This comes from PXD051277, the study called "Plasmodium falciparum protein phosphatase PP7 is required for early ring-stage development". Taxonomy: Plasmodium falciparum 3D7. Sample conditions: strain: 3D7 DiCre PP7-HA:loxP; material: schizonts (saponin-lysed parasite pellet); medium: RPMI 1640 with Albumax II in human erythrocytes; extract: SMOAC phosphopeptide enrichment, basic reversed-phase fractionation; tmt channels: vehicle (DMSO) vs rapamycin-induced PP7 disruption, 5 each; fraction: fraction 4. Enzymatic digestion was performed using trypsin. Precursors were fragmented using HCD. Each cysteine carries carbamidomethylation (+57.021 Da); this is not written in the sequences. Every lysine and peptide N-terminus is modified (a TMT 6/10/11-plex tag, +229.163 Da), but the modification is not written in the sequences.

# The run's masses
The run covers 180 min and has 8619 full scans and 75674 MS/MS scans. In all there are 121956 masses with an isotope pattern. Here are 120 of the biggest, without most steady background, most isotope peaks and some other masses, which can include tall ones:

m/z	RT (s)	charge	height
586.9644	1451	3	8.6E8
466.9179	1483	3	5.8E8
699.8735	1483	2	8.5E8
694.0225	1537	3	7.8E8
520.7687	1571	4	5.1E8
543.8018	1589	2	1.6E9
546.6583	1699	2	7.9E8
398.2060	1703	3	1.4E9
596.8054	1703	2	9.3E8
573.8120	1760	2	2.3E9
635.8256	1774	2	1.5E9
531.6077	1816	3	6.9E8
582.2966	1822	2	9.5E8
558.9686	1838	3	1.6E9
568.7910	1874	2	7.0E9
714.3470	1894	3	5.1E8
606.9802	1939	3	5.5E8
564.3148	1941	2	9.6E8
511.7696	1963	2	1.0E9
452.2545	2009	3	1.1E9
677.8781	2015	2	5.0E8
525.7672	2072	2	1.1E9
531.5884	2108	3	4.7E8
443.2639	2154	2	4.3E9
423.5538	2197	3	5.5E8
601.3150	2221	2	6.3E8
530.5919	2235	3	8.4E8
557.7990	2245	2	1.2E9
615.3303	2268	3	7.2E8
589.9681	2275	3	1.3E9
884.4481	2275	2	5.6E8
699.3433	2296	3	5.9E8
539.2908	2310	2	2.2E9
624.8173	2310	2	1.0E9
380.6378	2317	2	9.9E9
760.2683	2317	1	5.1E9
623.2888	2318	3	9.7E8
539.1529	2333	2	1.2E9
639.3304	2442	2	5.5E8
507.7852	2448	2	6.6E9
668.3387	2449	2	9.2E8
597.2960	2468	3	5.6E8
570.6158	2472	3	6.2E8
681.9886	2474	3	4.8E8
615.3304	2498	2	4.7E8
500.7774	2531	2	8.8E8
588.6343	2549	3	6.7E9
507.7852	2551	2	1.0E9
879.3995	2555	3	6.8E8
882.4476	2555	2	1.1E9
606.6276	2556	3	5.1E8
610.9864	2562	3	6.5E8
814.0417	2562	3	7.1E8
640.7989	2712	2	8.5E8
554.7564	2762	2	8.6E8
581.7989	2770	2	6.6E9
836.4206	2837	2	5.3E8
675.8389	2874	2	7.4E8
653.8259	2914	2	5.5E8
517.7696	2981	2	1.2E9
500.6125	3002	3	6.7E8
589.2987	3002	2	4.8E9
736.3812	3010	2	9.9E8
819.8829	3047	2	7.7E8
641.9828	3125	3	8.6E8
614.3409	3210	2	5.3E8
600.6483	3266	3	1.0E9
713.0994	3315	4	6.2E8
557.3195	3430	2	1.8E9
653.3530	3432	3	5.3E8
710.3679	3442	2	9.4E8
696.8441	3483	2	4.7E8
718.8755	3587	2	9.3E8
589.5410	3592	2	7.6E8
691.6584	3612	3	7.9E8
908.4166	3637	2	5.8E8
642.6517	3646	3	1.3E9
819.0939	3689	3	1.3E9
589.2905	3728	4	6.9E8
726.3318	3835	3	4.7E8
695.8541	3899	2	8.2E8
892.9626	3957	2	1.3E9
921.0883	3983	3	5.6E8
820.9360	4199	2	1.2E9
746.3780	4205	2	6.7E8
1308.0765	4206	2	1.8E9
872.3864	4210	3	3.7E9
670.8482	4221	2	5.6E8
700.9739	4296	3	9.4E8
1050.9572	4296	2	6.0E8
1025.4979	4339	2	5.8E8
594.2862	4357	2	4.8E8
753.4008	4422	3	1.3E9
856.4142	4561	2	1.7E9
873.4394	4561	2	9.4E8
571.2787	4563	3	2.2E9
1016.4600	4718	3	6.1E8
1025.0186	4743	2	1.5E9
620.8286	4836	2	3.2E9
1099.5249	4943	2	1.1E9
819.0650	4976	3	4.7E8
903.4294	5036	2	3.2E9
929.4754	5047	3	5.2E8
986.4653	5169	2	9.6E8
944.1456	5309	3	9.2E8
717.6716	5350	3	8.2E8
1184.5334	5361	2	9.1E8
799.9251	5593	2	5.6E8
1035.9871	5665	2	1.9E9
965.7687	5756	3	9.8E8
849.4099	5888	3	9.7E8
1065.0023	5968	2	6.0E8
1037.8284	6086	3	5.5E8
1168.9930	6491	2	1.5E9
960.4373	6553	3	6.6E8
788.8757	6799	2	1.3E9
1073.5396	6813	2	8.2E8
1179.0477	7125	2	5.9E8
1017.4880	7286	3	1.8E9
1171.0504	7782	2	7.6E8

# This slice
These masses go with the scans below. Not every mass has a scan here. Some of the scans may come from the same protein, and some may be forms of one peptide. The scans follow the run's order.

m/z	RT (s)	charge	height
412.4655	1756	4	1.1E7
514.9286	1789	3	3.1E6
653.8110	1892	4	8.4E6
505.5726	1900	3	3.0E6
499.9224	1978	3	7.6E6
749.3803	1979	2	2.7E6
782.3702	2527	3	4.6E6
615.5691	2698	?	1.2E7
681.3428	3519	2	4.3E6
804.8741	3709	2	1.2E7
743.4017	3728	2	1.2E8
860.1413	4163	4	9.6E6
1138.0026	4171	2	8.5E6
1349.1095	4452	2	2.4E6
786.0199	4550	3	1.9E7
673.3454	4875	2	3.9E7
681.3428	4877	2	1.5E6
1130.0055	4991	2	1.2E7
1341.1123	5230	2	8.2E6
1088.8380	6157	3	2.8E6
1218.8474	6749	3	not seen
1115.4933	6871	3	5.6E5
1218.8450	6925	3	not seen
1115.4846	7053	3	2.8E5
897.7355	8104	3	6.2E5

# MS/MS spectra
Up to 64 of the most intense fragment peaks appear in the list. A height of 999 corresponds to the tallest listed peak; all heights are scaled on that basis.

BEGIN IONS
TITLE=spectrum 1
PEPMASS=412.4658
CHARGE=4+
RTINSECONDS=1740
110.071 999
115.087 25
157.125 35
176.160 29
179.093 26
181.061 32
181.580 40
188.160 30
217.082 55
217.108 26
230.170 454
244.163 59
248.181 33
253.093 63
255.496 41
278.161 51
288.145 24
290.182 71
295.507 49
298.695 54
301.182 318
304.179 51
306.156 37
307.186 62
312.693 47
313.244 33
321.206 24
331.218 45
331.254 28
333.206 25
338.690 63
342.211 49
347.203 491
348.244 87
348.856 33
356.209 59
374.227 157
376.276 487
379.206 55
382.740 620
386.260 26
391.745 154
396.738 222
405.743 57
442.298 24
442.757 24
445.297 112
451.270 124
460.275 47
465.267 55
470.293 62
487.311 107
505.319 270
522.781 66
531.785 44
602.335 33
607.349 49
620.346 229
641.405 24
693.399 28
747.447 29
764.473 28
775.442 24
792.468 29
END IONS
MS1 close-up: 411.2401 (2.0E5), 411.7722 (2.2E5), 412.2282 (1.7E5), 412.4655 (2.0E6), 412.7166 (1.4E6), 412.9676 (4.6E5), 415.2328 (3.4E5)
Annotation:
376.276  y(1) +K
505.319  y(2) +E
620.346  y(3) +D
379.206  y(4)++ +H
331.218  b(1) +T
244.163  b(2)++ +R
312.693  b(3)++ +H
487.311  y(2)-H2O
602.335  y(3)-H2O
531.785  y(7)-H3PO4++
470.293  b(2)-NH3
607.349  b(3)-NH3
304.179  b(3)-NH3++
693.399  b(4)-H3PO4
347.203  b(4)-H3PO4++
792.468  b(5)-H3PO4
396.738  b(5)-H3PO4++
465.267  b(6)-H3PO4++
522.781  b(7)-H3PO4++
253.093  internal HD
110.071  H immonium
230.170  intact tag
Proposed sequence: TRHS[+79.9663]VHDEK
Confidence: confident
Source protein: Uncharacterized protein (PF3D7_0508900, Q8I414)

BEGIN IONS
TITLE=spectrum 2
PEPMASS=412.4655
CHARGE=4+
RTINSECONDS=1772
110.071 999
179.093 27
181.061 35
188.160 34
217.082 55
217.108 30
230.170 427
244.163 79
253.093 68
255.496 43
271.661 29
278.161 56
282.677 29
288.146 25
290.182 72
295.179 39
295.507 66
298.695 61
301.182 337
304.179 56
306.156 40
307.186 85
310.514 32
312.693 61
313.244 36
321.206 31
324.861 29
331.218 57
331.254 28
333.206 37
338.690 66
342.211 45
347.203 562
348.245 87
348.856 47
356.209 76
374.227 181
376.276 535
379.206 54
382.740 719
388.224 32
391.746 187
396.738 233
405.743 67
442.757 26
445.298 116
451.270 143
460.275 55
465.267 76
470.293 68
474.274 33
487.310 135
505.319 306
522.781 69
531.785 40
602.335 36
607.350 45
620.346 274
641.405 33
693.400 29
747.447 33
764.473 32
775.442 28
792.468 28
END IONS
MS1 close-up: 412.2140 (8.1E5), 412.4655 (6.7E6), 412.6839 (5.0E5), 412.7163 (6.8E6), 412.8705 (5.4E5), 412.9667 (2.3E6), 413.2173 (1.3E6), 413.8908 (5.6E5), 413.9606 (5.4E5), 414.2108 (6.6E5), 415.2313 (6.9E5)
Same precursor as scan 1. Shared peaks include scan 1's b(1), b(2)++, b(3)++, y(1), y(2), y(3) and y(4)++.
Annotation:
376.276  y(1) +K
505.319  y(2) +E
620.346  y(3) +D
379.206  y(4)++ +H
331.218  b(1) +T
244.163  b(2)++ +R
312.693  b(3)++ +H
487.310  y(2)-H2O
602.335  y(3)-H2O
531.785  y(7)-H3PO4++
470.293  b(2)-NH3
607.350  b(3)-NH3
304.179  b(3)-NH3++
693.400  b(4)-H3PO4
347.203  b(4)-H3PO4++
792.468  b(5)-H3PO4
396.738  b(5)-H3PO4++
465.267  b(6)-H3PO4++
522.781  b(7)-H3PO4++
253.093  internal HD
110.071  H immonium
230.170  intact tag
Proposed sequence: TRHS[+79.9663]VHDEK
Confidence: confident
Source protein: Uncharacterized protein (PF3D7_0508900, Q8I414)

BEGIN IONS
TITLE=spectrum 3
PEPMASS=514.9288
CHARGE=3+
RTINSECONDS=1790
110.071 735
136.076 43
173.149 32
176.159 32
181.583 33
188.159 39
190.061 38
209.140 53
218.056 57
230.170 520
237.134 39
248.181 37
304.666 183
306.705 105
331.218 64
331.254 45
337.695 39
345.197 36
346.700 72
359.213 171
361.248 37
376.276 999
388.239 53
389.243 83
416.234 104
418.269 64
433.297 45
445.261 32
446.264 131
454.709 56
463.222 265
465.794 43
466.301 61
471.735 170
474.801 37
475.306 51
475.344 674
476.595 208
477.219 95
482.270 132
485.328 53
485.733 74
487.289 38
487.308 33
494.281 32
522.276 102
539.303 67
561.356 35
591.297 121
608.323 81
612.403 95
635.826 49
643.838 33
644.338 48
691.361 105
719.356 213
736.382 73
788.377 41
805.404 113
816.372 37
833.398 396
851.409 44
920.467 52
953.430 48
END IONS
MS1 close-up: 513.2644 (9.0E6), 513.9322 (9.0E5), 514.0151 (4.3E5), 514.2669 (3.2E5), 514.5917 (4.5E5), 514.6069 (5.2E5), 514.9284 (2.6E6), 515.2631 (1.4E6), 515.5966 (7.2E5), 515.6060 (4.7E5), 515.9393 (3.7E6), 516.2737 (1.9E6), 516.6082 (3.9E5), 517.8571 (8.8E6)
Annotation:
376.276  y(1) +K
475.344  y(2) +V
612.403  y(3) +H
306.705  y(3)++
359.213  b(1) +E
522.276  b(2) +Y
591.297  b(3)-H3PO4
719.356  b(4)-H3PO4
833.398  b(5)-H3PO4
485.733  b(6)-H3PO4++
331.218  a(1)
494.281  a(2)
482.270  precursor-H3PO4+++
209.140  internal HV-CO
237.134  internal HV
110.071  H immonium
136.076  Y immonium
230.170  intact tag
Proposed sequence: EYS[+79.9663]QNHVK
Confidence: confident
Source protein: Uncharacterized protein (PF3D7_0508900, Q8I414)

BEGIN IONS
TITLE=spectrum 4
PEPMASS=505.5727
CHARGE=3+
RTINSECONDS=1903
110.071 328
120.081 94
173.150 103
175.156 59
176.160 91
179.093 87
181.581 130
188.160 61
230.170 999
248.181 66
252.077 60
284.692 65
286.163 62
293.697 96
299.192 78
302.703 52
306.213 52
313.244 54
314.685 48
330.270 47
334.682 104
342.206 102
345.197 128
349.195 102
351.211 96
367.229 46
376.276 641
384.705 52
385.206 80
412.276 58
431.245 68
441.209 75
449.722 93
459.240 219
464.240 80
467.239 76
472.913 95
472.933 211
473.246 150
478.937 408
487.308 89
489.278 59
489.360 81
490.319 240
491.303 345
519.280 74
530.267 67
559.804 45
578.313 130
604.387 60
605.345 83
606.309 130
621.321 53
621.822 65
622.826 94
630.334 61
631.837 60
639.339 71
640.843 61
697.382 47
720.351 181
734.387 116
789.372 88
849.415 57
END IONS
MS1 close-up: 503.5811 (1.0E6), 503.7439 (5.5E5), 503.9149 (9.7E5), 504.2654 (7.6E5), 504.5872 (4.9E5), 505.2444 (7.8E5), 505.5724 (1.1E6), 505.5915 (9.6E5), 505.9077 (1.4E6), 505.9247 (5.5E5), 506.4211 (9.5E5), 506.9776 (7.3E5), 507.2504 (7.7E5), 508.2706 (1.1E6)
Annotation:
376.276  y(1) +K
491.303  y(2) +D
314.685  y(3)++ +H
345.197  b(1) +D
459.240  b(2) +N
606.309  b(3) +F
720.351  b(4) +N
697.382  y(4)-H3PO4
349.195  y(4)-H3PO4++
789.372  b(5)-H3PO4
431.245  a(2)
578.313  a(3)
472.913  precursor-H3PO4+++
110.071  H immonium
120.081  F immonium
230.170  intact tag
473.246  precursor-H3PO4+++ M+1
Proposed sequence: DNFNS[+79.9663]HDK
Confidence: confident
Source protein: Uncharacterized protein (PF3D7_0508900, Q8I414)

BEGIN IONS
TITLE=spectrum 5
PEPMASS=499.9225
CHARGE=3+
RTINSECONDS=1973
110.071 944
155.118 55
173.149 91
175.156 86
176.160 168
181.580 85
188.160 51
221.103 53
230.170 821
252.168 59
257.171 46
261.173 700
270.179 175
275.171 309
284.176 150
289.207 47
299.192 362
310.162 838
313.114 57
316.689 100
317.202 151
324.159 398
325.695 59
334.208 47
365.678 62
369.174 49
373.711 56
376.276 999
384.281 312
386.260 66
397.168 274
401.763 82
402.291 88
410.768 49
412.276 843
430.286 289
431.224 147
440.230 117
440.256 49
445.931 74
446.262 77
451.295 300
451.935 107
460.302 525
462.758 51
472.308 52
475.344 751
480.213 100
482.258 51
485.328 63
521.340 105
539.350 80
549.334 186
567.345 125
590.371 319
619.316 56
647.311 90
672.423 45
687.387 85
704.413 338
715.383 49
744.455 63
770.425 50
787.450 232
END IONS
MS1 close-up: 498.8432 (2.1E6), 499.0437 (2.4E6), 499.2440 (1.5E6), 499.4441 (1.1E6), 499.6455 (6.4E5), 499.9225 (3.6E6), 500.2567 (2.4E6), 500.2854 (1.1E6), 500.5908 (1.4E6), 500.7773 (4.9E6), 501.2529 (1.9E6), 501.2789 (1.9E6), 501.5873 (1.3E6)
Annotation:
376.276  y(1) +K
475.344  y(2) +V
590.371  y(3) +D
704.413  y(4) +N
397.168  b(1) +S[+79.9663]
647.311  b(3) +IH
324.159  b(3)++
687.387  y(4)-NH3
787.450  y(5)-CH4SO
412.276  b(2)-H3PO4
549.334  b(3)-H3PO4
275.171  b(3)-H3PO4++
369.174  a(1)
482.258  a(2)
619.316  a(3)
110.071  H immonium
230.170  intact tag
Proposed sequence: S[+79.9663]IHM[+15.9949]NDVK
Confidence: confident
Source protein: Uncharacterized protein (PF3D7_0508900, Q8I414)

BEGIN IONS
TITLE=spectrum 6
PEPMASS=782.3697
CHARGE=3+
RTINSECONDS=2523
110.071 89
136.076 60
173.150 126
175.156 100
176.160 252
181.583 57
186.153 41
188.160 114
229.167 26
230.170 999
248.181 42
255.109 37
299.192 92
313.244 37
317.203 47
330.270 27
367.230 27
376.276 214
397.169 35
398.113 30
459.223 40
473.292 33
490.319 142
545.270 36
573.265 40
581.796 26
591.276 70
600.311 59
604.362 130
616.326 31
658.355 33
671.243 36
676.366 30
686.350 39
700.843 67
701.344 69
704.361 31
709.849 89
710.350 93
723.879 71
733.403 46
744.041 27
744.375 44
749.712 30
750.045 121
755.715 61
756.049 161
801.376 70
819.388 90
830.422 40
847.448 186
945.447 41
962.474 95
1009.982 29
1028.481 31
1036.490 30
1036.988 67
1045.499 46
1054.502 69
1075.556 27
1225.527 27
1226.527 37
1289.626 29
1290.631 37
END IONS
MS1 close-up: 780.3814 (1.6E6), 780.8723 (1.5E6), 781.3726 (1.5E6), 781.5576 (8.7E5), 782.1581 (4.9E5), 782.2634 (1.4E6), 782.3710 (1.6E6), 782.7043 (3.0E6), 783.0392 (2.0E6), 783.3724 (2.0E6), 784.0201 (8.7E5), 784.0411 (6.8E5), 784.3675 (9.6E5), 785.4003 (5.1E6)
Annotation:
376.276  y(1) +K
490.319  y(2) +N
604.362  y(3) +N
733.403  y(4) +E
847.448  y(5) +N
962.474  y(6) +D
1075.556  y(7) +I
723.879  y(10)++ +RNT
397.169  b(1) +S[+79.9663]
671.243  b(3) +CN
473.292  y(2)-NH3
830.422  y(5)-NH3
945.447  y(6)-NH3
459.223  b(2)-H3PO4
573.265  b(3)-H3PO4
686.350  b(4)-H3PO4
801.376  b(5)-H3PO4
700.843  b(10)-H3PO4++
749.712  precursor-H3PO4+++
230.170  intact tag
701.344  b(10)-H3PO4++ M+1
Proposed sequence: S[+79.9663]CNIDRNTIDNENNK
Confidence: leaning
Also possible: SCNIDRNT[+79.9663]IDNENNK [doubtful]
Localization is not certain.
Source protein: Uncharacterized protein (PF3D7_0508900, Q8I414)

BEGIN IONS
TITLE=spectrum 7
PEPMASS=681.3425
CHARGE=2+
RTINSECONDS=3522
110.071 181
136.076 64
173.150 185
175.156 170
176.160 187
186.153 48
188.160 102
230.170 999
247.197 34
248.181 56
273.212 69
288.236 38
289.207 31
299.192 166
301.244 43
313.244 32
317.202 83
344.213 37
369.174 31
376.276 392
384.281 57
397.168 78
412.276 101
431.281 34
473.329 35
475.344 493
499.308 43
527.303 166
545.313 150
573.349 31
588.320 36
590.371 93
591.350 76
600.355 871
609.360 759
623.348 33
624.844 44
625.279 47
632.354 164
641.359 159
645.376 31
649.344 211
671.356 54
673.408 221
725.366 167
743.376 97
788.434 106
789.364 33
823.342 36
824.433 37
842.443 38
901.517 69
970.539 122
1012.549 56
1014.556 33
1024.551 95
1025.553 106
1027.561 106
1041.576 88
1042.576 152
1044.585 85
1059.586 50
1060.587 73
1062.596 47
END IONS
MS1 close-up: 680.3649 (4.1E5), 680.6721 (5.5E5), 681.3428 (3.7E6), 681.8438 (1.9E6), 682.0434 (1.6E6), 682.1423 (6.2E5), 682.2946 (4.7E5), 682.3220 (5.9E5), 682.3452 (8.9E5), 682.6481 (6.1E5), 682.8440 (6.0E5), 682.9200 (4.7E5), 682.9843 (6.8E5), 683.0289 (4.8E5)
Annotation:
376.276  y(1) +K
475.344  y(2) +V
590.371  y(3) +D
397.168  b(1) +S[+79.9663]
625.279  b(3) +LD
573.349  y(3)-NH3
673.408  y(4)-CH4SO
788.434  y(5)-CH4SO
901.517  y(6)-CH4SO
412.276  b(2)-H3PO4
527.303  b(3)-H3PO4
789.364  b(5)-H3PO4
823.342  b(5)-CH4SO
369.174  a(1)
632.354  precursor-H3PO4++
649.344  precursor-CH4SO++
230.170  intact tag
Proposed sequence: S[+79.9663]LDM[+15.9949]DVK
Confidence: confident
Source protein: Uncharacterized protein (PF3D7_0508900, Q8I414)

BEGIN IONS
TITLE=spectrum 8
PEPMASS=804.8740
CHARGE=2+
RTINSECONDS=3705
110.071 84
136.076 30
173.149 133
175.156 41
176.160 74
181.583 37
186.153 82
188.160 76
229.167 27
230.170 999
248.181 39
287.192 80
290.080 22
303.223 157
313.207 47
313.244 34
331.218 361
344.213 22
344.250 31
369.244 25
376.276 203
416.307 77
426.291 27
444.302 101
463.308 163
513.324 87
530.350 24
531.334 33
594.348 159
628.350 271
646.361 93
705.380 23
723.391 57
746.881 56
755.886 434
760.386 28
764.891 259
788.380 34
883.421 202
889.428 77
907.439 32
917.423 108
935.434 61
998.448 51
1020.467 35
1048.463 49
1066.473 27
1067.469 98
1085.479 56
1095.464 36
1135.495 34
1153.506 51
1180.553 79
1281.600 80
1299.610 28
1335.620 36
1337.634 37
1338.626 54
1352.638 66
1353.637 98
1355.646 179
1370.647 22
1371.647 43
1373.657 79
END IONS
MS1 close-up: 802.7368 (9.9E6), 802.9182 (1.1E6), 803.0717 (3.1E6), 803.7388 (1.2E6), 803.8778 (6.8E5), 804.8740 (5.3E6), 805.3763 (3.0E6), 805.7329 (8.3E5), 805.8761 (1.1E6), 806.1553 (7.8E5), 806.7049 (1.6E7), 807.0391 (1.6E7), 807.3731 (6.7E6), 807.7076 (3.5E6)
Annotation:
376.276  y(1) +K
463.308  y(2) +S
594.348  y(3) +M
723.391  y(4) +E
883.421  y(5) +C
998.448  y(6) +D
331.218  b(1) +T
444.302  b(2) +I
705.380  y(4)-H2O
1067.469  y(7)-H3PO4
1180.553  y(8)-H3PO4
426.291  b(2)-H2O
513.324  b(3)-H3PO4
628.350  b(4)-H3PO4
788.380  b(5)-H3PO4
917.423  b(6)-H3PO4
1048.463  b(7)-H3PO4
1135.495  b(8)-H3PO4
303.223  a(1)
416.307  a(2)
755.886  precursor-H3PO4++
290.080  internal CE
230.170  intact tag
Proposed sequence: TIS[+79.9663]DCEMSK
Confidence: confident
Source protein: Uncharacterized protein (PF3D7_0508900, Q8I414)

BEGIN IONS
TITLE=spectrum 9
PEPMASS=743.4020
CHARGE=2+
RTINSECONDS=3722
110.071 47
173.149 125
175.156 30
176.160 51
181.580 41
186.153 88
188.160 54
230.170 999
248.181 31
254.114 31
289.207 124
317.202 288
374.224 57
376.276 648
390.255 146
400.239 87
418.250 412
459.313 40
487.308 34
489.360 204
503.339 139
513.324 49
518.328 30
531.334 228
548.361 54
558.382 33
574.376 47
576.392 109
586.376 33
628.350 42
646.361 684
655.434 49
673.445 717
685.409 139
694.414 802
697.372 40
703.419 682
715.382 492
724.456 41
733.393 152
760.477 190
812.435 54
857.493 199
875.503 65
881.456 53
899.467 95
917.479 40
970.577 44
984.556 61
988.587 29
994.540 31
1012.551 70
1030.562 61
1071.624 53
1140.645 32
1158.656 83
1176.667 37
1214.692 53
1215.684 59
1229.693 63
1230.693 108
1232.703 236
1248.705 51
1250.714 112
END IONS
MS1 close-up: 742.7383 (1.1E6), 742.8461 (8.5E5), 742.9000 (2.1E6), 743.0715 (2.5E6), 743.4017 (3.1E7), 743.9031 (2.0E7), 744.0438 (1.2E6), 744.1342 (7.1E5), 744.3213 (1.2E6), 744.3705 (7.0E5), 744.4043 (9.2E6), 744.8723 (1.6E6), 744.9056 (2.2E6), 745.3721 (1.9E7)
Annotation:
376.276  y(1) +K
489.360  y(2) +I
576.392  y(3) +S
673.445  y(4) +P
317.202  b(1) +S
418.250  b(2) +T
531.334  b(3) +I
646.361  b(4) +D
558.382  y(3)-H2O
655.434  y(4)-H2O
857.493  y(6)-H3PO4
970.577  y(7)-H3PO4
1071.624  y(8)-H3PO4
400.239  b(2)-H2O
513.324  b(3)-H2O
628.350  b(4)-H2O
715.382  b(5)-H3PO4
812.435  b(6)-H3PO4
899.467  b(7)-H3PO4
1012.551  b(8)-H3PO4
289.207  a(1)
390.255  a(2)
503.339  a(3)
694.414  precursor-H3PO4++
230.170  intact tag
Proposed sequence: STIDS[+79.9663]PSIK
Confidence: confident
Source protein: Uncharacterized protein (PF3D7_0508900, Q8I414)

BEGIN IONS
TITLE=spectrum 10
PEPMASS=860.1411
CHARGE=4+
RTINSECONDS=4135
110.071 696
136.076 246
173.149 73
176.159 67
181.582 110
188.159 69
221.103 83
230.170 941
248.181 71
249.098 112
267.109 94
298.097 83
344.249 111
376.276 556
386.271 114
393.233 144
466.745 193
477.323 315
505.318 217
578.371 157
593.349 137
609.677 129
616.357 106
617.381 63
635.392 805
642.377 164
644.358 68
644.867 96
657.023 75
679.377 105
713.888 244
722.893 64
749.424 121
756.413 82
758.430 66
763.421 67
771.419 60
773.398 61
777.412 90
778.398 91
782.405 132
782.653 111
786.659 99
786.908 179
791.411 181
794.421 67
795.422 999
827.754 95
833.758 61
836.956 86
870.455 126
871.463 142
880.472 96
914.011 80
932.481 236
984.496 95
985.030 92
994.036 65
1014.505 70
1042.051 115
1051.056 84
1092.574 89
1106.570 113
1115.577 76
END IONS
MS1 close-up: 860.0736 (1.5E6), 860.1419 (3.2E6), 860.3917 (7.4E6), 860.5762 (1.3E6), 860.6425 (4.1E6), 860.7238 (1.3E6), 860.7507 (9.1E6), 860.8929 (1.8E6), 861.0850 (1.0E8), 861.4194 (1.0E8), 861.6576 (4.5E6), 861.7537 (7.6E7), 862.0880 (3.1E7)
Annotation:
376.276  y(1) +K
477.323  y(2) +T
578.371  y(3) +T
635.392  y(4) +G
795.422  y(5) +C
932.481  y(6) +H
466.745  y(6)++
386.271  b(1) +R
644.358  b(3) +EE
773.398  b(4) +E
616.357  b(6)++ +TK
644.867  b(7)++ +G
617.381  y(4)-H2O
777.412  y(5)-H2O
778.398  y(5)-NH3
679.377  b(8)-H3PO4++
249.098  internal EH-H2O
267.109  internal EH
298.097  internal HC
110.071  H immonium
230.170  intact tag
Proposed sequence: REEETKGS[+79.9663]S[+79.9663]VFS[+79.9663]INNEHCGTTK
Confidence: leaning
Source protein: Uncharacterized protein (PF3D7_0508900, Q8I414), if the peptide is right

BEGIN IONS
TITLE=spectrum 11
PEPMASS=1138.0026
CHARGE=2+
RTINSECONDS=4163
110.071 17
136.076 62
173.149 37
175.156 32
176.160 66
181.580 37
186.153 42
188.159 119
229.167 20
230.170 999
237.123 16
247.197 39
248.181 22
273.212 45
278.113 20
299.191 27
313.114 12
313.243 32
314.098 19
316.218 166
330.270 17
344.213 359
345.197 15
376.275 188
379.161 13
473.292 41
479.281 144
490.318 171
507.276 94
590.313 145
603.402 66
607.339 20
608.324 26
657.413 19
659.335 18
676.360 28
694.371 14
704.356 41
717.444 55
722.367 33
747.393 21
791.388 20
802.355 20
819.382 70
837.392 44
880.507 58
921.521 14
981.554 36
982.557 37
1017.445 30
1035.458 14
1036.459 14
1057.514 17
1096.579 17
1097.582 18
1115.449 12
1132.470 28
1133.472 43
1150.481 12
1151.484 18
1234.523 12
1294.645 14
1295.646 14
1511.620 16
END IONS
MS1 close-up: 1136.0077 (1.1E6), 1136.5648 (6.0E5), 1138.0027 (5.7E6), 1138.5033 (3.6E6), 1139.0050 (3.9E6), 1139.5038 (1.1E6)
Annotation:
376.275  y(1) +K
490.318  y(2) +N
603.402  y(3) +I
717.444  y(4) +N
880.507  y(5) +Y
981.554  y(6) +T
1096.579  y(7) +D
344.213  b(1) +N
507.276  b(2) +Y
473.292  y(2)-NH3
1294.645  y(9)-CH4SO
590.313  b(3)-H3PO4
704.356  b(4)-H3PO4
819.382  b(5)-H3PO4
316.218  a(1)
479.281  a(2)
278.113  internal YN
379.161  internal TYN
136.076  Y immonium
230.170  intact tag
982.557  y(6) M+1
1097.582  y(7) M+1
1295.646  y(9)-CH4SO M+1
Proposed sequence: NYT[+79.9663]NDM[+15.9949]DDTYNINK
Confidence: leaning
Also possible: NYTNDM[+15.9949]DDT[+79.9663]YNINK [doubtful]
Localization is not certain.
Source protein: Uncharacterized protein (PF3D7_0508900, Q8I414)

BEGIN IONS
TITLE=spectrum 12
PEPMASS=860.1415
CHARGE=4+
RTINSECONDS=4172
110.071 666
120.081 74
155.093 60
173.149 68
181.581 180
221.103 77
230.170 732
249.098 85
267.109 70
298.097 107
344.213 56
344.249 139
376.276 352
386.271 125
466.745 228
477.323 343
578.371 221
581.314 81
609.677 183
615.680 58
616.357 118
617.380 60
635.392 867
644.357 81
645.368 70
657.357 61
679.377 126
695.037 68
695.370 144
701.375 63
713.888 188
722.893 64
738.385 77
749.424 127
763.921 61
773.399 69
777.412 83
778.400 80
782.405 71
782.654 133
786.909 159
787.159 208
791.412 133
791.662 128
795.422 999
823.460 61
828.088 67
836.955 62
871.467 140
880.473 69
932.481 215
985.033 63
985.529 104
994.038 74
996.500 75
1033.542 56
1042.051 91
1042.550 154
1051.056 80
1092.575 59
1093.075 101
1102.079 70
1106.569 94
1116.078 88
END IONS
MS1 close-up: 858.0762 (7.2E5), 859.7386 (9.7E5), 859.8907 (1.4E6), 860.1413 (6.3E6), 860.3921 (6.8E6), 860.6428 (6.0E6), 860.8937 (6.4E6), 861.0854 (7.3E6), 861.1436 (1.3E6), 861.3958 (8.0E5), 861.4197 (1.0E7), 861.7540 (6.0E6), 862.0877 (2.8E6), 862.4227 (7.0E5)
Annotation:
376.276  y(1) +K
477.323  y(2) +T
578.371  y(3) +T
635.392  y(4) +G
795.422  y(5) +C
932.481  y(6) +H
466.745  y(6)++
386.271  b(1) +R
644.357  b(3) +EE
773.399  b(4) +E
616.357  b(6)++ +TK
617.380  y(4)-H2O
777.412  y(5)-H2O
778.400  y(5)-NH3
679.377  b(8)-H3PO4++
249.098  internal EH-H2O
267.109  internal EH
298.097  internal HC
110.071  H immonium
120.081  F immonium
230.170  intact tag
Proposed sequence: REEETKGS[+79.9663]S[+79.9663]VFS[+79.9663]INNEHCGTTK
Confidence: fairly confident
Source protein: Uncharacterized protein (PF3D7_0508900, Q8I414)

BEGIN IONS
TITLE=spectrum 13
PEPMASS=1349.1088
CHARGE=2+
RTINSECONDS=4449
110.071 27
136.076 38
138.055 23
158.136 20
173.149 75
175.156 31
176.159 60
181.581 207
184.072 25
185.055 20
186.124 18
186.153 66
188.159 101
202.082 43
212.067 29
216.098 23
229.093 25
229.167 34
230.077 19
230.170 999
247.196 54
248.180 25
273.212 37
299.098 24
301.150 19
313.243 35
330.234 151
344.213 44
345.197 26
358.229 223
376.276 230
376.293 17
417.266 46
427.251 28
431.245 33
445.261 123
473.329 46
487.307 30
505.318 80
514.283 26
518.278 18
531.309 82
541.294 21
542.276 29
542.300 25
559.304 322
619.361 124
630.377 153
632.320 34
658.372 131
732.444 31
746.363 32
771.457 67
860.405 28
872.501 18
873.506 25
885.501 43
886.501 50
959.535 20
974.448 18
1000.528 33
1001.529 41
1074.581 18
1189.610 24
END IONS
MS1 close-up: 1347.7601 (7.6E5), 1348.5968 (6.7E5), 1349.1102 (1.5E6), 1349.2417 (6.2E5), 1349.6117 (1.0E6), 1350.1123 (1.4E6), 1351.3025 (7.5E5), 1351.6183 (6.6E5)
Annotation:
376.276  y(1) +K
505.318  y(2) +E
619.361  y(3) +N
732.444  y(4) +I
358.229  b(1) +Q
445.261  b(2) +S
559.304  b(3) +N
658.372  b(4) +V
771.457  b(5) +L
885.501  b(6) +N
1000.528  b(7) +D
487.307  y(2)-H2O
872.501  y(6)-CH4SO
959.535  y(7)-CH4SO
427.251  b(2)-H2O
541.294  b(3)-H2O
542.276  b(3)-NH3
330.234  a(1)
417.266  a(2)
531.309  a(3)
630.377  a(4)
184.072  internal SN-H2O
202.082  internal SN
230.077  internal ND
301.150  internal SNV
136.076  Y immonium
230.170  intact tag
1001.529  b(7) M+1
Proposed sequence: QSNVLNDSY[+79.9663]DDNSGM[+15.9949]INEK
Confidence: tentative
Also possible: QSNVLNDSYDDNS[+79.9663]GM[+15.9949]INEK [doubtful]; QSNVLNDS[+79.9663]YDDNSGM[+15.9949]INEK [doubtful]
Localization is not certain.
Source protein: Uncharacterized protein (PF3D7_0508900, Q8I414)

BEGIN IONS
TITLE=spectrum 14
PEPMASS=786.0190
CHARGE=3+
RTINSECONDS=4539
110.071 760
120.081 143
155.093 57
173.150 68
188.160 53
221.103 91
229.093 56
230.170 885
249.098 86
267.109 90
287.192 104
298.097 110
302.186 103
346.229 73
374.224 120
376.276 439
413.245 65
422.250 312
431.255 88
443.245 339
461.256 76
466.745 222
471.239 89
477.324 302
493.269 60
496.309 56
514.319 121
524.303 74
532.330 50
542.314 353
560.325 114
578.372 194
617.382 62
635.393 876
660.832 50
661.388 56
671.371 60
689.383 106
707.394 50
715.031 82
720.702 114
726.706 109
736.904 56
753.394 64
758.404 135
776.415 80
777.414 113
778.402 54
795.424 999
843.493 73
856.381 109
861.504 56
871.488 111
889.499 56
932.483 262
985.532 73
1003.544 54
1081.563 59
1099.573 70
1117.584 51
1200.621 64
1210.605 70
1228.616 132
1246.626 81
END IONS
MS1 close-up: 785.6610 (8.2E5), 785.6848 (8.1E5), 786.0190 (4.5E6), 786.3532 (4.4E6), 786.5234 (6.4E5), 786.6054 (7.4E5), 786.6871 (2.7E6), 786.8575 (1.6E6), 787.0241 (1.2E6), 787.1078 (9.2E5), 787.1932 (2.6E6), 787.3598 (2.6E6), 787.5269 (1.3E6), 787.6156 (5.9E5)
Compared with scan 12, the neutral mass is about 1081.50 Da lighter. The peaks in common include scan 12's y(1), y(2), y(3), y(4), y(5), y(6) and y(6)++.
Annotation:
376.276  y(1) +K
477.324  y(2) +T
578.372  y(3) +T
635.393  y(4) +G
795.424  y(5) +C
932.483  y(6) +H
466.745  y(6)++
287.192  b(1) +G
374.224  b(2) +S
617.382  y(4)-H2O
777.414  y(5)-H2O
778.402  y(5)-NH3
443.245  b(3)-H3PO4
542.314  b(4)-H3PO4
689.383  b(5)-H3PO4
856.381  b(6)-H3PO4
346.229  a(2)
229.093  internal NN
249.098  internal EH-H2O
267.109  internal EH
298.097  internal HC
110.071  H immonium
120.081  F immonium
230.170  intact tag
Proposed sequence: GSS[+79.9663]VFS[+79.9663]INNEHCGTTK
Confidence: confident
Source protein: Uncharacterized protein (PF3D7_0508900, Q8I414)

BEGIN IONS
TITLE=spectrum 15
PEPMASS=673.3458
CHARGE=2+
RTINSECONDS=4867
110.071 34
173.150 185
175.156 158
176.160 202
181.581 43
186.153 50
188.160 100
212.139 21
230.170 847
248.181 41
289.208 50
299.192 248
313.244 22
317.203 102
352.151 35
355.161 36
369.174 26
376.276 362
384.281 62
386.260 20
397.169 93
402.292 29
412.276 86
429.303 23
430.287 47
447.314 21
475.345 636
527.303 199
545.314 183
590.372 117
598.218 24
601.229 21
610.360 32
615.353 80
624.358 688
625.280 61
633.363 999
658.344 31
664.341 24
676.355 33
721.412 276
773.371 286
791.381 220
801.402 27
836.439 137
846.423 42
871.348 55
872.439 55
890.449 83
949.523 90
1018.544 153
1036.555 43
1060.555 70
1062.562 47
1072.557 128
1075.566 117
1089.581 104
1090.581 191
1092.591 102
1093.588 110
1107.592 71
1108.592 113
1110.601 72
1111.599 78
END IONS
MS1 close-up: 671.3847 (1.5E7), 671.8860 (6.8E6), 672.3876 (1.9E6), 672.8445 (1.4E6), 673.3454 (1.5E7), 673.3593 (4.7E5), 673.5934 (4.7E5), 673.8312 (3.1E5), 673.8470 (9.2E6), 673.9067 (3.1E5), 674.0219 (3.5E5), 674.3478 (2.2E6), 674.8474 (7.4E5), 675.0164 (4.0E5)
Relative to scan 7, this peptide measures about 15.99 Da lighter. The peaks in common include that scan's b(1), b(3), y(1), y(2) and y(3).
Annotation:
376.276  y(1) +K
475.345  y(2) +V
590.372  y(3) +D
721.412  y(4) +M
836.439  y(5) +D
949.523  y(6) +L
397.169  b(1) +S[+79.9663]
625.280  b(3) +LD
871.348  b(5) +MD
412.276  b(2)-H3PO4
527.303  b(3)-H3PO4
658.344  b(4)-H3PO4
773.371  b(5)-H3PO4
872.439  b(6)-H3PO4
369.174  a(1)
624.358  precursor-H3PO4++
664.341  precursor-H2O++
230.170  intact tag
Proposed sequence: S[+79.9663]LDMDVK
Confidence: confident
Source protein: Uncharacterized protein (PF3D7_0508900, Q8I414)

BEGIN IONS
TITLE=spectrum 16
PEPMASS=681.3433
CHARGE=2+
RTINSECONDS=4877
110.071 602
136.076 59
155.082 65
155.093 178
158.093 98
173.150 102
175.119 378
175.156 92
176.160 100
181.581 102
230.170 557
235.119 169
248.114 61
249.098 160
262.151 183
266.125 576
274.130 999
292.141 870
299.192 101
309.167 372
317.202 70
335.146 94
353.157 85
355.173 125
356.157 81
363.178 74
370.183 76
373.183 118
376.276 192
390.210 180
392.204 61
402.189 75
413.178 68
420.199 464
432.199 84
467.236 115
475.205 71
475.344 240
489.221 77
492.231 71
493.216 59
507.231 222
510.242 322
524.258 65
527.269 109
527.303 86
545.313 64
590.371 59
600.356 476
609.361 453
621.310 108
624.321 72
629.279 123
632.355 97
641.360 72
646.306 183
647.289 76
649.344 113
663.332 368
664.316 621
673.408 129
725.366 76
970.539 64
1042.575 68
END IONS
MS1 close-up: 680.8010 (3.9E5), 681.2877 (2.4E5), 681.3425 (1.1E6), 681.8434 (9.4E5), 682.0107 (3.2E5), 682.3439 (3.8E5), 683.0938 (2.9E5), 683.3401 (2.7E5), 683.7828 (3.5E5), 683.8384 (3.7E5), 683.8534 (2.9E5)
The same precursor as scan 7, but 23 min later. Shared peaks include scan 7's y(1), y(2) and y(3).
Annotation:
376.276  y(1) +K
475.344  y(2) +V
590.371  y(3) +D
673.408  y(4)-CH4SO
527.303  b(3)-H3PO4
632.355  precursor-H3PO4++
649.344  precursor-CH4SO++
230.170  intact tag
Proposed sequence: S[+79.9663]LDM[+15.9949]DVK
Confidence: fairly confident
Source protein: Uncharacterized protein (PF3D7_0508900, Q8I414)

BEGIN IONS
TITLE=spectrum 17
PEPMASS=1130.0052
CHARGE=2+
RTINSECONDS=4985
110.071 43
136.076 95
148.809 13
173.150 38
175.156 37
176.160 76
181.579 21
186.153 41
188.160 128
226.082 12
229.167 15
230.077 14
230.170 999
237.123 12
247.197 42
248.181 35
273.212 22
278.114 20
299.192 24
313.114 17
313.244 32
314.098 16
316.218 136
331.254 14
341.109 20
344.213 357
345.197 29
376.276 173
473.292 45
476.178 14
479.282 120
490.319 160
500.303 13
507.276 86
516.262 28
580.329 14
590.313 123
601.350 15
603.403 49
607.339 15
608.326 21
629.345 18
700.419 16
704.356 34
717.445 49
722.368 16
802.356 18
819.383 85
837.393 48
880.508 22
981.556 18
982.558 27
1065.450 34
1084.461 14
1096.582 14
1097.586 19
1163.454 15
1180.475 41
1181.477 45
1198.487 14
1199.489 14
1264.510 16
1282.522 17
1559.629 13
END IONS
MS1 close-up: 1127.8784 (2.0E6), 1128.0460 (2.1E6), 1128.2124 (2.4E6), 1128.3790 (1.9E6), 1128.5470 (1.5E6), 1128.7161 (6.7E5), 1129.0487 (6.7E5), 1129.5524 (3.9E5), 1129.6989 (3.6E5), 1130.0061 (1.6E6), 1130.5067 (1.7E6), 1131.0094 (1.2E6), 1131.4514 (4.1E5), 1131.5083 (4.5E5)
Annotation:
376.276  y(1) +K
490.319  y(2) +N
603.403  y(3) +I
717.445  y(4) +N
880.508  y(5) +Y
981.556  y(6) +T
1096.582  y(7) +D
344.213  b(1) +N
507.276  b(2) +Y
473.292  y(2)-NH3
700.419  y(4)-NH3
590.313  b(3)-H3PO4
704.356  b(4)-H3PO4
819.383  b(5)-H3PO4
1065.450  b(7)-H3PO4
1180.475  b(8)-H3PO4
316.218  a(1)
479.282  a(2)
230.077  internal ND
278.114  internal YN
136.076  Y immonium
230.170  intact tag
1097.586  y(7) M+1
1181.477  b(8)-H3PO4 M+1
Proposed sequence: NYT[+79.9663]NDMDDTYNINK
Confidence: fairly confident
Also possible: NYTNDMDDT[+79.9663]YNINK [doubtful]
Localization is not certain.
Source protein: Uncharacterized protein (PF3D7_0508900, Q8I414)

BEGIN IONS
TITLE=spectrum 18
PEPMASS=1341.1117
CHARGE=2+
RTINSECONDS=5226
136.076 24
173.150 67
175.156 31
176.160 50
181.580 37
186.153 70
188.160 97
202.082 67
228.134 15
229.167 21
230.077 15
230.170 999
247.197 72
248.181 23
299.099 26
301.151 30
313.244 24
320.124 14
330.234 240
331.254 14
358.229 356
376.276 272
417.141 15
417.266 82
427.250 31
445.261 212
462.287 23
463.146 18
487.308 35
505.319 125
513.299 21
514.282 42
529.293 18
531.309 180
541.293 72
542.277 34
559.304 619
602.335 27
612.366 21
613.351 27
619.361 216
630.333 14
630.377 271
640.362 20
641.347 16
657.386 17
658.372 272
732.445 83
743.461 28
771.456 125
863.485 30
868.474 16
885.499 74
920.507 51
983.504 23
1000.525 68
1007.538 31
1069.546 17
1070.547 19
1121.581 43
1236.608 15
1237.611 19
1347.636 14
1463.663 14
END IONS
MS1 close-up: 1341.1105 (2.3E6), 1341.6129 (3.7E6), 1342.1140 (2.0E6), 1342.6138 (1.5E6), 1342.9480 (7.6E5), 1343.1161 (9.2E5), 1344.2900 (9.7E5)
Annotation:
376.276  y(1) +K
505.319  y(2) +E
619.361  y(3) +N
732.445  y(4) +I
863.485  y(5) +M
920.507  y(6) +G
1007.538  y(7) +S
1121.581  y(8) +N
1236.608  y(9) +D
358.229  b(1) +Q
445.261  b(2) +S
559.304  b(3) +N
658.372  b(4) +V
771.456  b(5) +L
885.499  b(6) +N
1000.525  b(7) +D
487.308  y(2)-H2O
602.335  y(3)-NH3
427.250  b(2)-H2O
541.293  b(3)-H2O
542.277  b(3)-NH3
640.362  b(4)-H2O
641.347  b(4)-NH3
868.474  b(6)-NH3
983.504  b(7)-NH3
1069.546  b(8)-H3PO4
1347.636  b(10)-H3PO4
330.234  a(1)
417.266  a(2)
531.309  a(3)
630.377  a(4)
743.461  a(5)
202.082  internal SN
228.134  internal LN
230.077  internal ND
301.151  internal SNV
136.076  Y immonium
230.170  intact tag
1070.547  b(8)-H3PO4 M+1
1237.611  y(9) M+1
Proposed sequence: QSNVLNDS[+79.9663]YDDNSGMINEK
Confidence: leaning
Also possible: QSNVLNDSY[+79.9663]DDNSGMINEK [doubtful]
Localization is not certain.
Source protein: Uncharacterized protein (PF3D7_0508900, Q8I414)

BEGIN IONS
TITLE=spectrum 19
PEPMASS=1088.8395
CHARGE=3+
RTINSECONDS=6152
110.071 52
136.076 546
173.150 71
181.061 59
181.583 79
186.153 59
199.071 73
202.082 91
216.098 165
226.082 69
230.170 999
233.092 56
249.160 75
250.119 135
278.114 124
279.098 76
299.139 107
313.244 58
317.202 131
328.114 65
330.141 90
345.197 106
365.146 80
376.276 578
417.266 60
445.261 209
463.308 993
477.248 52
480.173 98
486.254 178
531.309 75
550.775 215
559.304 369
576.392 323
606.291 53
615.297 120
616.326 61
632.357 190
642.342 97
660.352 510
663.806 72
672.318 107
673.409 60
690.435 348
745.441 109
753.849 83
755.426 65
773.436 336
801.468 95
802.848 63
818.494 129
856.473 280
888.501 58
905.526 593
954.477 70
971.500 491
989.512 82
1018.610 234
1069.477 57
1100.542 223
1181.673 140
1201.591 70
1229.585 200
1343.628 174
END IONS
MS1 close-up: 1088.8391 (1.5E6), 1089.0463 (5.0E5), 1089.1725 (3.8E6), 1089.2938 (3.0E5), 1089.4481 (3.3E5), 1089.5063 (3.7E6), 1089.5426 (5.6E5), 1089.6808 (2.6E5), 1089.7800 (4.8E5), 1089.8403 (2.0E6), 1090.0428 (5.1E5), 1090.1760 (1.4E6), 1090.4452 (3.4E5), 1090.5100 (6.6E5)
Annotation:
376.276  y(1) +K
463.308  y(2) +S
576.392  y(3) +I
690.435  y(4) +N
818.494  y(5) +Q
905.526  y(6) +S
1018.610  y(7) +I
1181.673  y(8) +Y
317.202  b(1) +S
445.261  b(2) +Q
559.304  b(3) +N
660.352  b(4) +T
773.436  b(5) +L
1069.477  b(7) +T[+79.9663]D
673.409  y(4)-NH3
801.468  y(5)-NH3
888.501  y(6)-NH3
642.342  b(4)-H2O
755.426  b(5)-H2O
856.473  b(6)-H3PO4
971.500  b(7)-H3PO4
1100.542  b(8)-H3PO4
1229.585  b(9)-H3PO4
1343.628  b(10)-H3PO4
417.266  a(2)
531.309  a(3)
632.357  a(4)
745.441  a(5)
202.082  internal SN
216.098  internal NT
250.119  internal NY-CO
278.114  internal NY
279.098  internal YD
330.141  internal SQN
365.146  internal SNY
480.173  internal NYDS
136.076  Y immonium
230.170  intact tag
Proposed sequence: SQNTLT[+79.9663]DEENYDSNYYISQNISK
Confidence: confident
Source protein: Uncharacterized protein (PF3D7_0508900, Q8I414)

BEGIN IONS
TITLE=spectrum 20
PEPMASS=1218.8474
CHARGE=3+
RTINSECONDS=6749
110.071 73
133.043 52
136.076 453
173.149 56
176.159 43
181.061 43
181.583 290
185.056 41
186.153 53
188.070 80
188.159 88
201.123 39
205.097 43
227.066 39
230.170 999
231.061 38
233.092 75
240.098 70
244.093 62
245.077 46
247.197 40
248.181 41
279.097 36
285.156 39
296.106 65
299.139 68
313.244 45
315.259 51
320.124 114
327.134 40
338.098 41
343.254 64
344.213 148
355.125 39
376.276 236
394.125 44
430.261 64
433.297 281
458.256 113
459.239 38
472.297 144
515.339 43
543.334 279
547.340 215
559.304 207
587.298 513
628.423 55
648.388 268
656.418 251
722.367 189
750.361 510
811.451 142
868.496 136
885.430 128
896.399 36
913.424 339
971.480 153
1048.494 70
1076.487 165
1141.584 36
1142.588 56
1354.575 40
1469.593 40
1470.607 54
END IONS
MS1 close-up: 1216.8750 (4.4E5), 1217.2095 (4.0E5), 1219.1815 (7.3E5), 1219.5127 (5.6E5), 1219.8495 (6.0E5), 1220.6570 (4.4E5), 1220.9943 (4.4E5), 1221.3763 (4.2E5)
Annotation:
376.276  y(1) +K
433.297  y(2) +G
547.340  y(3) +N
648.388  y(4) +T
811.451  y(5) +Y
971.480  y(6) +C
1141.584  y(8) +GL
344.213  b(1) +N
458.256  b(2) +N
587.298  b(3) +E
750.361  b(4) +Y
913.424  b(5) +Y
1076.487  b(6) +Y
1354.575  b(8) +YD
1469.593  b(9) +D
896.399  b(5)-NH3
430.261  a(2)
559.304  a(3)
722.367  a(4)
885.430  a(5)
1048.494  a(6)
227.066  internal DE-H2O
231.061  internal DD
244.093  internal NE
245.077  internal DE
279.097  internal YD
285.156  internal NGL
299.139  internal YY-CO
327.134  internal YY
394.125  internal YDD
133.043  C(cam) immonium
136.076  Y immonium
230.170  intact tag
1470.607  b(9) M+1
Proposed sequence: NNEYYYYDDEQDLDS[+79.9663]YNGLCYTNGK
Confidence: tentative
Also possible: NNEYYYYDDEQDLDSY[+79.9663]NGLCYTNGK [doubtful]
Localization is not certain.
Source protein: Uncharacterized protein (PF3D7_0508900, Q8I414)

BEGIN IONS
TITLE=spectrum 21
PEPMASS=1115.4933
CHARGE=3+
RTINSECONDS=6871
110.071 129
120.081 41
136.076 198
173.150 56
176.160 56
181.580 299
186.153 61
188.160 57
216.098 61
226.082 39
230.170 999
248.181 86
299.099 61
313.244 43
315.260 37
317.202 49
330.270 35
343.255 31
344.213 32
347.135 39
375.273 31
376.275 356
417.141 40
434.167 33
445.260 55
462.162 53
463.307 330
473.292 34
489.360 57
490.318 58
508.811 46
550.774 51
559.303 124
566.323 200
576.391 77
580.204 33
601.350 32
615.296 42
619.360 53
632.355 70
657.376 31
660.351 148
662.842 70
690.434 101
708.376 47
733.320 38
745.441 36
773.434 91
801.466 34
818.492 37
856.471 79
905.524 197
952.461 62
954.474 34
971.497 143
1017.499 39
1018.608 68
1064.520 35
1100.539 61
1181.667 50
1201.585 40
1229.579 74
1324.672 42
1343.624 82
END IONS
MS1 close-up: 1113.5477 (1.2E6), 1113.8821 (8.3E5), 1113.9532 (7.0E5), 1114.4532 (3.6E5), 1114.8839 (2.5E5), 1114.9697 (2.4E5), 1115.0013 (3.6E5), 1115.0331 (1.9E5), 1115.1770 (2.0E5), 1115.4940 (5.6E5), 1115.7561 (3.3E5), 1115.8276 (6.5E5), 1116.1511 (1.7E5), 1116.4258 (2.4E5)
Relative to scan 19, this peptide measures about 79.96 Da heavier. Recurring here: scan 19's y(1), y(2), y(3), y(4), y(5), y(6), y(7) and y(8).
Annotation:
376.275  y(1) +K
463.307  y(2) +S
576.391  y(3) +I
690.434  y(4) +N
818.492  y(5) +Q
905.524  y(6) +S
1018.608  y(7) +I
1181.667  y(8) +Y
317.202  b(1) +S
445.260  b(2) +Q
559.303  b(3) +N
660.351  b(4) +T
773.434  b(5) +L
801.466  y(5)-NH3
856.471  b(6)-H3PO4
971.497  b(7)-H3PO4
1100.539  b(8)-H3PO4
1229.579  b(9)-H3PO4
1343.624  b(10)-H3PO4
632.355  a(4)
745.441  a(5)
216.098  internal NT
136.076  Y immonium
230.170  intact tag
Proposed sequence: SQNTLT[+79.9663]DEENYDS[+79.9663]NYYISQNISK
Confidence: tentative
Also possible: SQNTLT[+79.9663]DEENYDSNY[+79.9663]YISQNISK [doubtful]; SQNTLT[+79.9663]DEENY[+79.9663]DSNYYISQNISK [doubtful]
Localization is not certain.
Source protein: Uncharacterized protein (PF3D7_0508900, Q8I414)

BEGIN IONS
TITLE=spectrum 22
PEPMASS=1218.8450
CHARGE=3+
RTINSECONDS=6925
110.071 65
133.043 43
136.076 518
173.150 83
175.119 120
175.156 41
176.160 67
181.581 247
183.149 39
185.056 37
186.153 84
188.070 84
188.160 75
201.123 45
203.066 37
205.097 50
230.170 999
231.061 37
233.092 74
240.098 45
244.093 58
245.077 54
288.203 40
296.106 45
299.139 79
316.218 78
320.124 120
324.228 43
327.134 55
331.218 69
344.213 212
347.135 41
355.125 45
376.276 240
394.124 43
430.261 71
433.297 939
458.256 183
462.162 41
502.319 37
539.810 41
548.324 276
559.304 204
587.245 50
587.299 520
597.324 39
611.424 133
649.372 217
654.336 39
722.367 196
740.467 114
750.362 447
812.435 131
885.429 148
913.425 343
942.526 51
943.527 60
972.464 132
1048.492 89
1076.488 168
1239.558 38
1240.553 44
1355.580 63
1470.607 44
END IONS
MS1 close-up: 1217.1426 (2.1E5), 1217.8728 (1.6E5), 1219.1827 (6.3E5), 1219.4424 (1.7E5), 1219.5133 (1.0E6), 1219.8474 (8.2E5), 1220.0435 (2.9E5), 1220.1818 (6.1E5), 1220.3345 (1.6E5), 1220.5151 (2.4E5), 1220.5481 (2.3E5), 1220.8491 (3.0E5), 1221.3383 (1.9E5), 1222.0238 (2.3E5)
Annotation:
376.276  y(1) +K
433.297  y(2) +G
344.213  b(1) +N
458.256  b(2) +N
587.299  b(3) +E
750.362  b(4) +Y
913.425  b(5) +Y
1076.488  b(6) +Y
1239.558  b(7) +Y
316.218  a(1)
430.261  a(2)
559.304  a(3)
722.367  a(4)
885.429  a(5)
1048.492  a(6)
185.056  internal DS-H2O
203.066  internal DS
231.061  internal DD
244.093  internal NE
245.077  internal DE
299.139  internal YY-CO
327.134  internal YY
394.124  internal YDD
133.043  C(cam) immonium
136.076  Y immonium
230.170  intact tag
1240.553  b(7) M+1
Proposed sequence: NNEYYYYDDEQDLDSYNGLCYT[+79.9663]NGK
Confidence: tentative
Also possible: NNEYYYYDDEQDLDSYNGLCY[+79.9663]TNGK [doubtful]; NNEYYYYDDEQDLDSY[+79.9663]NGLCYTNGK [doubtful]
Localization is not certain.
Source protein: Uncharacterized protein (PF3D7_0508900, Q8I414)

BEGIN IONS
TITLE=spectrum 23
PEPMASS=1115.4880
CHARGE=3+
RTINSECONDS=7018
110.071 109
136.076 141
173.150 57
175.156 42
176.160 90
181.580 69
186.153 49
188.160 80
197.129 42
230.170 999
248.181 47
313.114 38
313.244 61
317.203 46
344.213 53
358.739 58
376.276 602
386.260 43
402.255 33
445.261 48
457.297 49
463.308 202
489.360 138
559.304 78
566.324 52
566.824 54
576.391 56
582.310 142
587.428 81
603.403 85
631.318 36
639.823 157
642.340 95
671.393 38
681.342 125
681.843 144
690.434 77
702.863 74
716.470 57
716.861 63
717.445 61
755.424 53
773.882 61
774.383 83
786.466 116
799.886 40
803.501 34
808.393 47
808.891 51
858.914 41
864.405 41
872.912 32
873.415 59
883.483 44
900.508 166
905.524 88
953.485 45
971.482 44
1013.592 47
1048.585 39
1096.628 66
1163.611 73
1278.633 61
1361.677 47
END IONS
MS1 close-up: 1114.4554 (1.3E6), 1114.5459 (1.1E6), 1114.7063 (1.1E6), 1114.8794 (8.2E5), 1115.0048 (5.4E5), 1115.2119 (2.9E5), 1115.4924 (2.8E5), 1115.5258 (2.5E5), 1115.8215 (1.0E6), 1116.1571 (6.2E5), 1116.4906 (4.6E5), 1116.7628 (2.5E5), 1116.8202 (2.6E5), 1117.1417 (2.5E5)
Annotation:
376.276  y(1) +K
463.308  y(2) +S
576.391  y(3) +I
690.434  y(4) +N
905.524  y(6) +SQ
317.203  b(1) +S
445.261  b(2) +Q
559.304  b(3) +N
642.340  b(4)-H3PO4
755.424  b(5)-H3PO4
136.076  Y immonium
230.170  intact tag
Proposed sequence: SQNT[+79.9663]LT[+79.9663]DEENYDSNYYISQNISK
Confidence: doubtful
Also possible: SQNT[+79.9663]LTDEENYDS[+79.9663]NYYISQNISK [doubtful]; SQNT[+79.9663]LTDEENYDSNYY[+79.9663]ISQNISK [doubtful]; SQNT[+79.9663]LTDEENYDSNY[+79.9663]YISQNISK [doubtful]
Localization is not certain.
Source protein: Uncharacterized protein (PF3D7_0508900, Q8I414), if the peptide is right

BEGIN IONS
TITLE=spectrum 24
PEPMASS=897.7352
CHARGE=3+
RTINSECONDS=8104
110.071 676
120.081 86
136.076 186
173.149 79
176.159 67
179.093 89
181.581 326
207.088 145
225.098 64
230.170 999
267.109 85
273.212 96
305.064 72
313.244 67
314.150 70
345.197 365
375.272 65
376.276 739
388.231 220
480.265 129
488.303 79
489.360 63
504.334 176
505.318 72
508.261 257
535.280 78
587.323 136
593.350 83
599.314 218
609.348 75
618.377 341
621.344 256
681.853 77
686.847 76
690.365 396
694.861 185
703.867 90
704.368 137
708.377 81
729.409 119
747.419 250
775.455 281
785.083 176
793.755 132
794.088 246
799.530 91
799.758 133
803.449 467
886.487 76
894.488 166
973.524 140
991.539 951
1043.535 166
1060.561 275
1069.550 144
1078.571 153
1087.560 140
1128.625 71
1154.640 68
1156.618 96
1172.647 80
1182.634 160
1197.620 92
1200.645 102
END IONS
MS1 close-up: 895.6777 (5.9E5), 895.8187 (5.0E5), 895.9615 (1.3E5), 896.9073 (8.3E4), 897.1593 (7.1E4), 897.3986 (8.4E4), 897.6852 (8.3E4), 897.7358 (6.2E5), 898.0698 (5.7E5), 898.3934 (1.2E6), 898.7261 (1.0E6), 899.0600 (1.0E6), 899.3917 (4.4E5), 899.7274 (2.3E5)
Annotation:
376.276  y(1) +K
504.334  y(2) +Q
618.377  y(3) +N
747.419  y(4) +E
894.488  y(5) +F
991.539  y(6) +P
345.197  b(1) +D
508.261  b(2) +Y
621.344  b(3) +L
708.377  b(4) +S
729.409  y(4)-H2O
973.524  y(6)-H2O
1060.561  y(7)-H3PO4
1197.620  y(8)-H3PO4
599.314  y(8)-H3PO4++
690.365  b(4)-H2O
803.449  b(5)-H2O
480.265  a(2)
593.350  a(3)
305.064  internal HS[+79.9663]
110.071  H immonium
120.081  F immonium
136.076  Y immonium
230.170  intact tag
Proposed sequence: DYLSIT[+79.9663]S[+79.9663]NLHS[+79.9663]PFENQK
Confidence: tentative
Also possible: DYLS[+79.9663]ITS[+79.9663]NLHS[+79.9663]PFENQK [doubtful]; DYLS[+79.9663]IT[+79.9663]SNLHS[+79.9663]PFENQK [doubtful]
Localization is not certain.
Source protein: Uncharacterized protein (PF3D7_0508900, Q8I414)

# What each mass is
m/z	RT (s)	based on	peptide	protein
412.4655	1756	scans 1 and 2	TRHS[+79.9663]VHDEK	Uncharacterized protein (Q8I414)
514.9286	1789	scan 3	EYS[+79.9663]QNHVK	Uncharacterized protein (Q8I414)
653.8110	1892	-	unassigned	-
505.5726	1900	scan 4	DNFNS[+79.9663]HDK	Uncharacterized protein (Q8I414)
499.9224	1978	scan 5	S[+79.9663]IHM[+15.9949]NDVK	Uncharacterized protein (Q8I414)
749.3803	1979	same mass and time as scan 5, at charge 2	S[+79.9663]IHM[+15.9949]NDVK	Uncharacterized protein (Q8I414)
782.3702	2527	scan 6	S[+79.9663]CNIDRNTIDNENNK (site uncertain)	Uncharacterized protein (Q8I414)
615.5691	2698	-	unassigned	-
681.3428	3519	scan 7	S[+79.9663]LDM[+15.9949]DVK	Uncharacterized protein (Q8I414)
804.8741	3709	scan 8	TIS[+79.9663]DCEMSK	Uncharacterized protein (Q8I414)
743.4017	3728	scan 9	STIDS[+79.9663]PSIK	Uncharacterized protein (Q8I414)
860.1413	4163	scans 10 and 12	REEETKGS[+79.9663]S[+79.9663]VFS[+79.9663]INNEHCGTTK	Uncharacterized protein (Q8I414)
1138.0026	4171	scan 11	NYT[+79.9663]NDM[+15.9949]DDTYNINK (site uncertain)	Uncharacterized protein (Q8I414)
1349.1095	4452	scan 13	QSNVLNDSY[+79.9663]DDNSGM[+15.9949]INEK (site uncertain)	Uncharacterized protein (Q8I414)
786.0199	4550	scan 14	GSS[+79.9663]VFS[+79.9663]INNEHCGTTK	Uncharacterized protein (Q8I414)
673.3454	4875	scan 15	S[+79.9663]LDMDVK	Uncharacterized protein (Q8I414)
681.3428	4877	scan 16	S[+79.9663]LDM[+15.9949]DVK	Uncharacterized protein (Q8I414)
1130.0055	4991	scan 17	NYT[+79.9663]NDMDDTYNINK (site uncertain)	Uncharacterized protein (Q8I414)
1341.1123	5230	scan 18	QSNVLNDS[+79.9663]YDDNSGMINEK (site uncertain)	Uncharacterized protein (Q8I414)
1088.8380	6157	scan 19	SQNTLT[+79.9663]DEENYDSNYYISQNISK	Uncharacterized protein (Q8I414)
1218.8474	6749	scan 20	NNEYYYYDDEQDLDS[+79.9663]YNGLCYTNGK (site uncertain)	Uncharacterized protein (Q8I414)
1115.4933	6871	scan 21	SQNTLT[+79.9663]DEENYDS[+79.9663]NYYISQNISK (site uncertain)	Uncharacterized protein (Q8I414)
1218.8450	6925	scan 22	NNEYYYYDDEQDLDSYNGLCYT[+79.9663]NGK (site uncertain)	Uncharacterized protein (Q8I414)
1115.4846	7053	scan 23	SQNT[+79.9663]LT[+79.9663]DEENYDSNYYISQNISK (only a guess)	Uncharacterized protein (Q8I414), if the peptide is right
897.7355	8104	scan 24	DYLSIT[+79.9663]S[+79.9663]NLHS[+79.9663]PFENQK (site uncertain)	Uncharacterized protein (Q8I414)

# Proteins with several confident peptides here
- Scans 1, 2, 3, 4, 5, 6, 7, 8, 9, 11, 12, 13, 14, 15, 16, 17, 18, 19, 20, 21, 22 and 24: 15 peptides of Uncharacterized protein (PF3D7_0508900, Q8I414). These scans cover residues 28-42, 357-381, 457-478, 595-608, 734-752, 906-912, 1231-1238, 1311-1318, 1465-1472, 1563-1579, 1738-1746, 2282-2290 and 2917-2948 of its 3134 residues. Scans 10 and 23 may belong here too.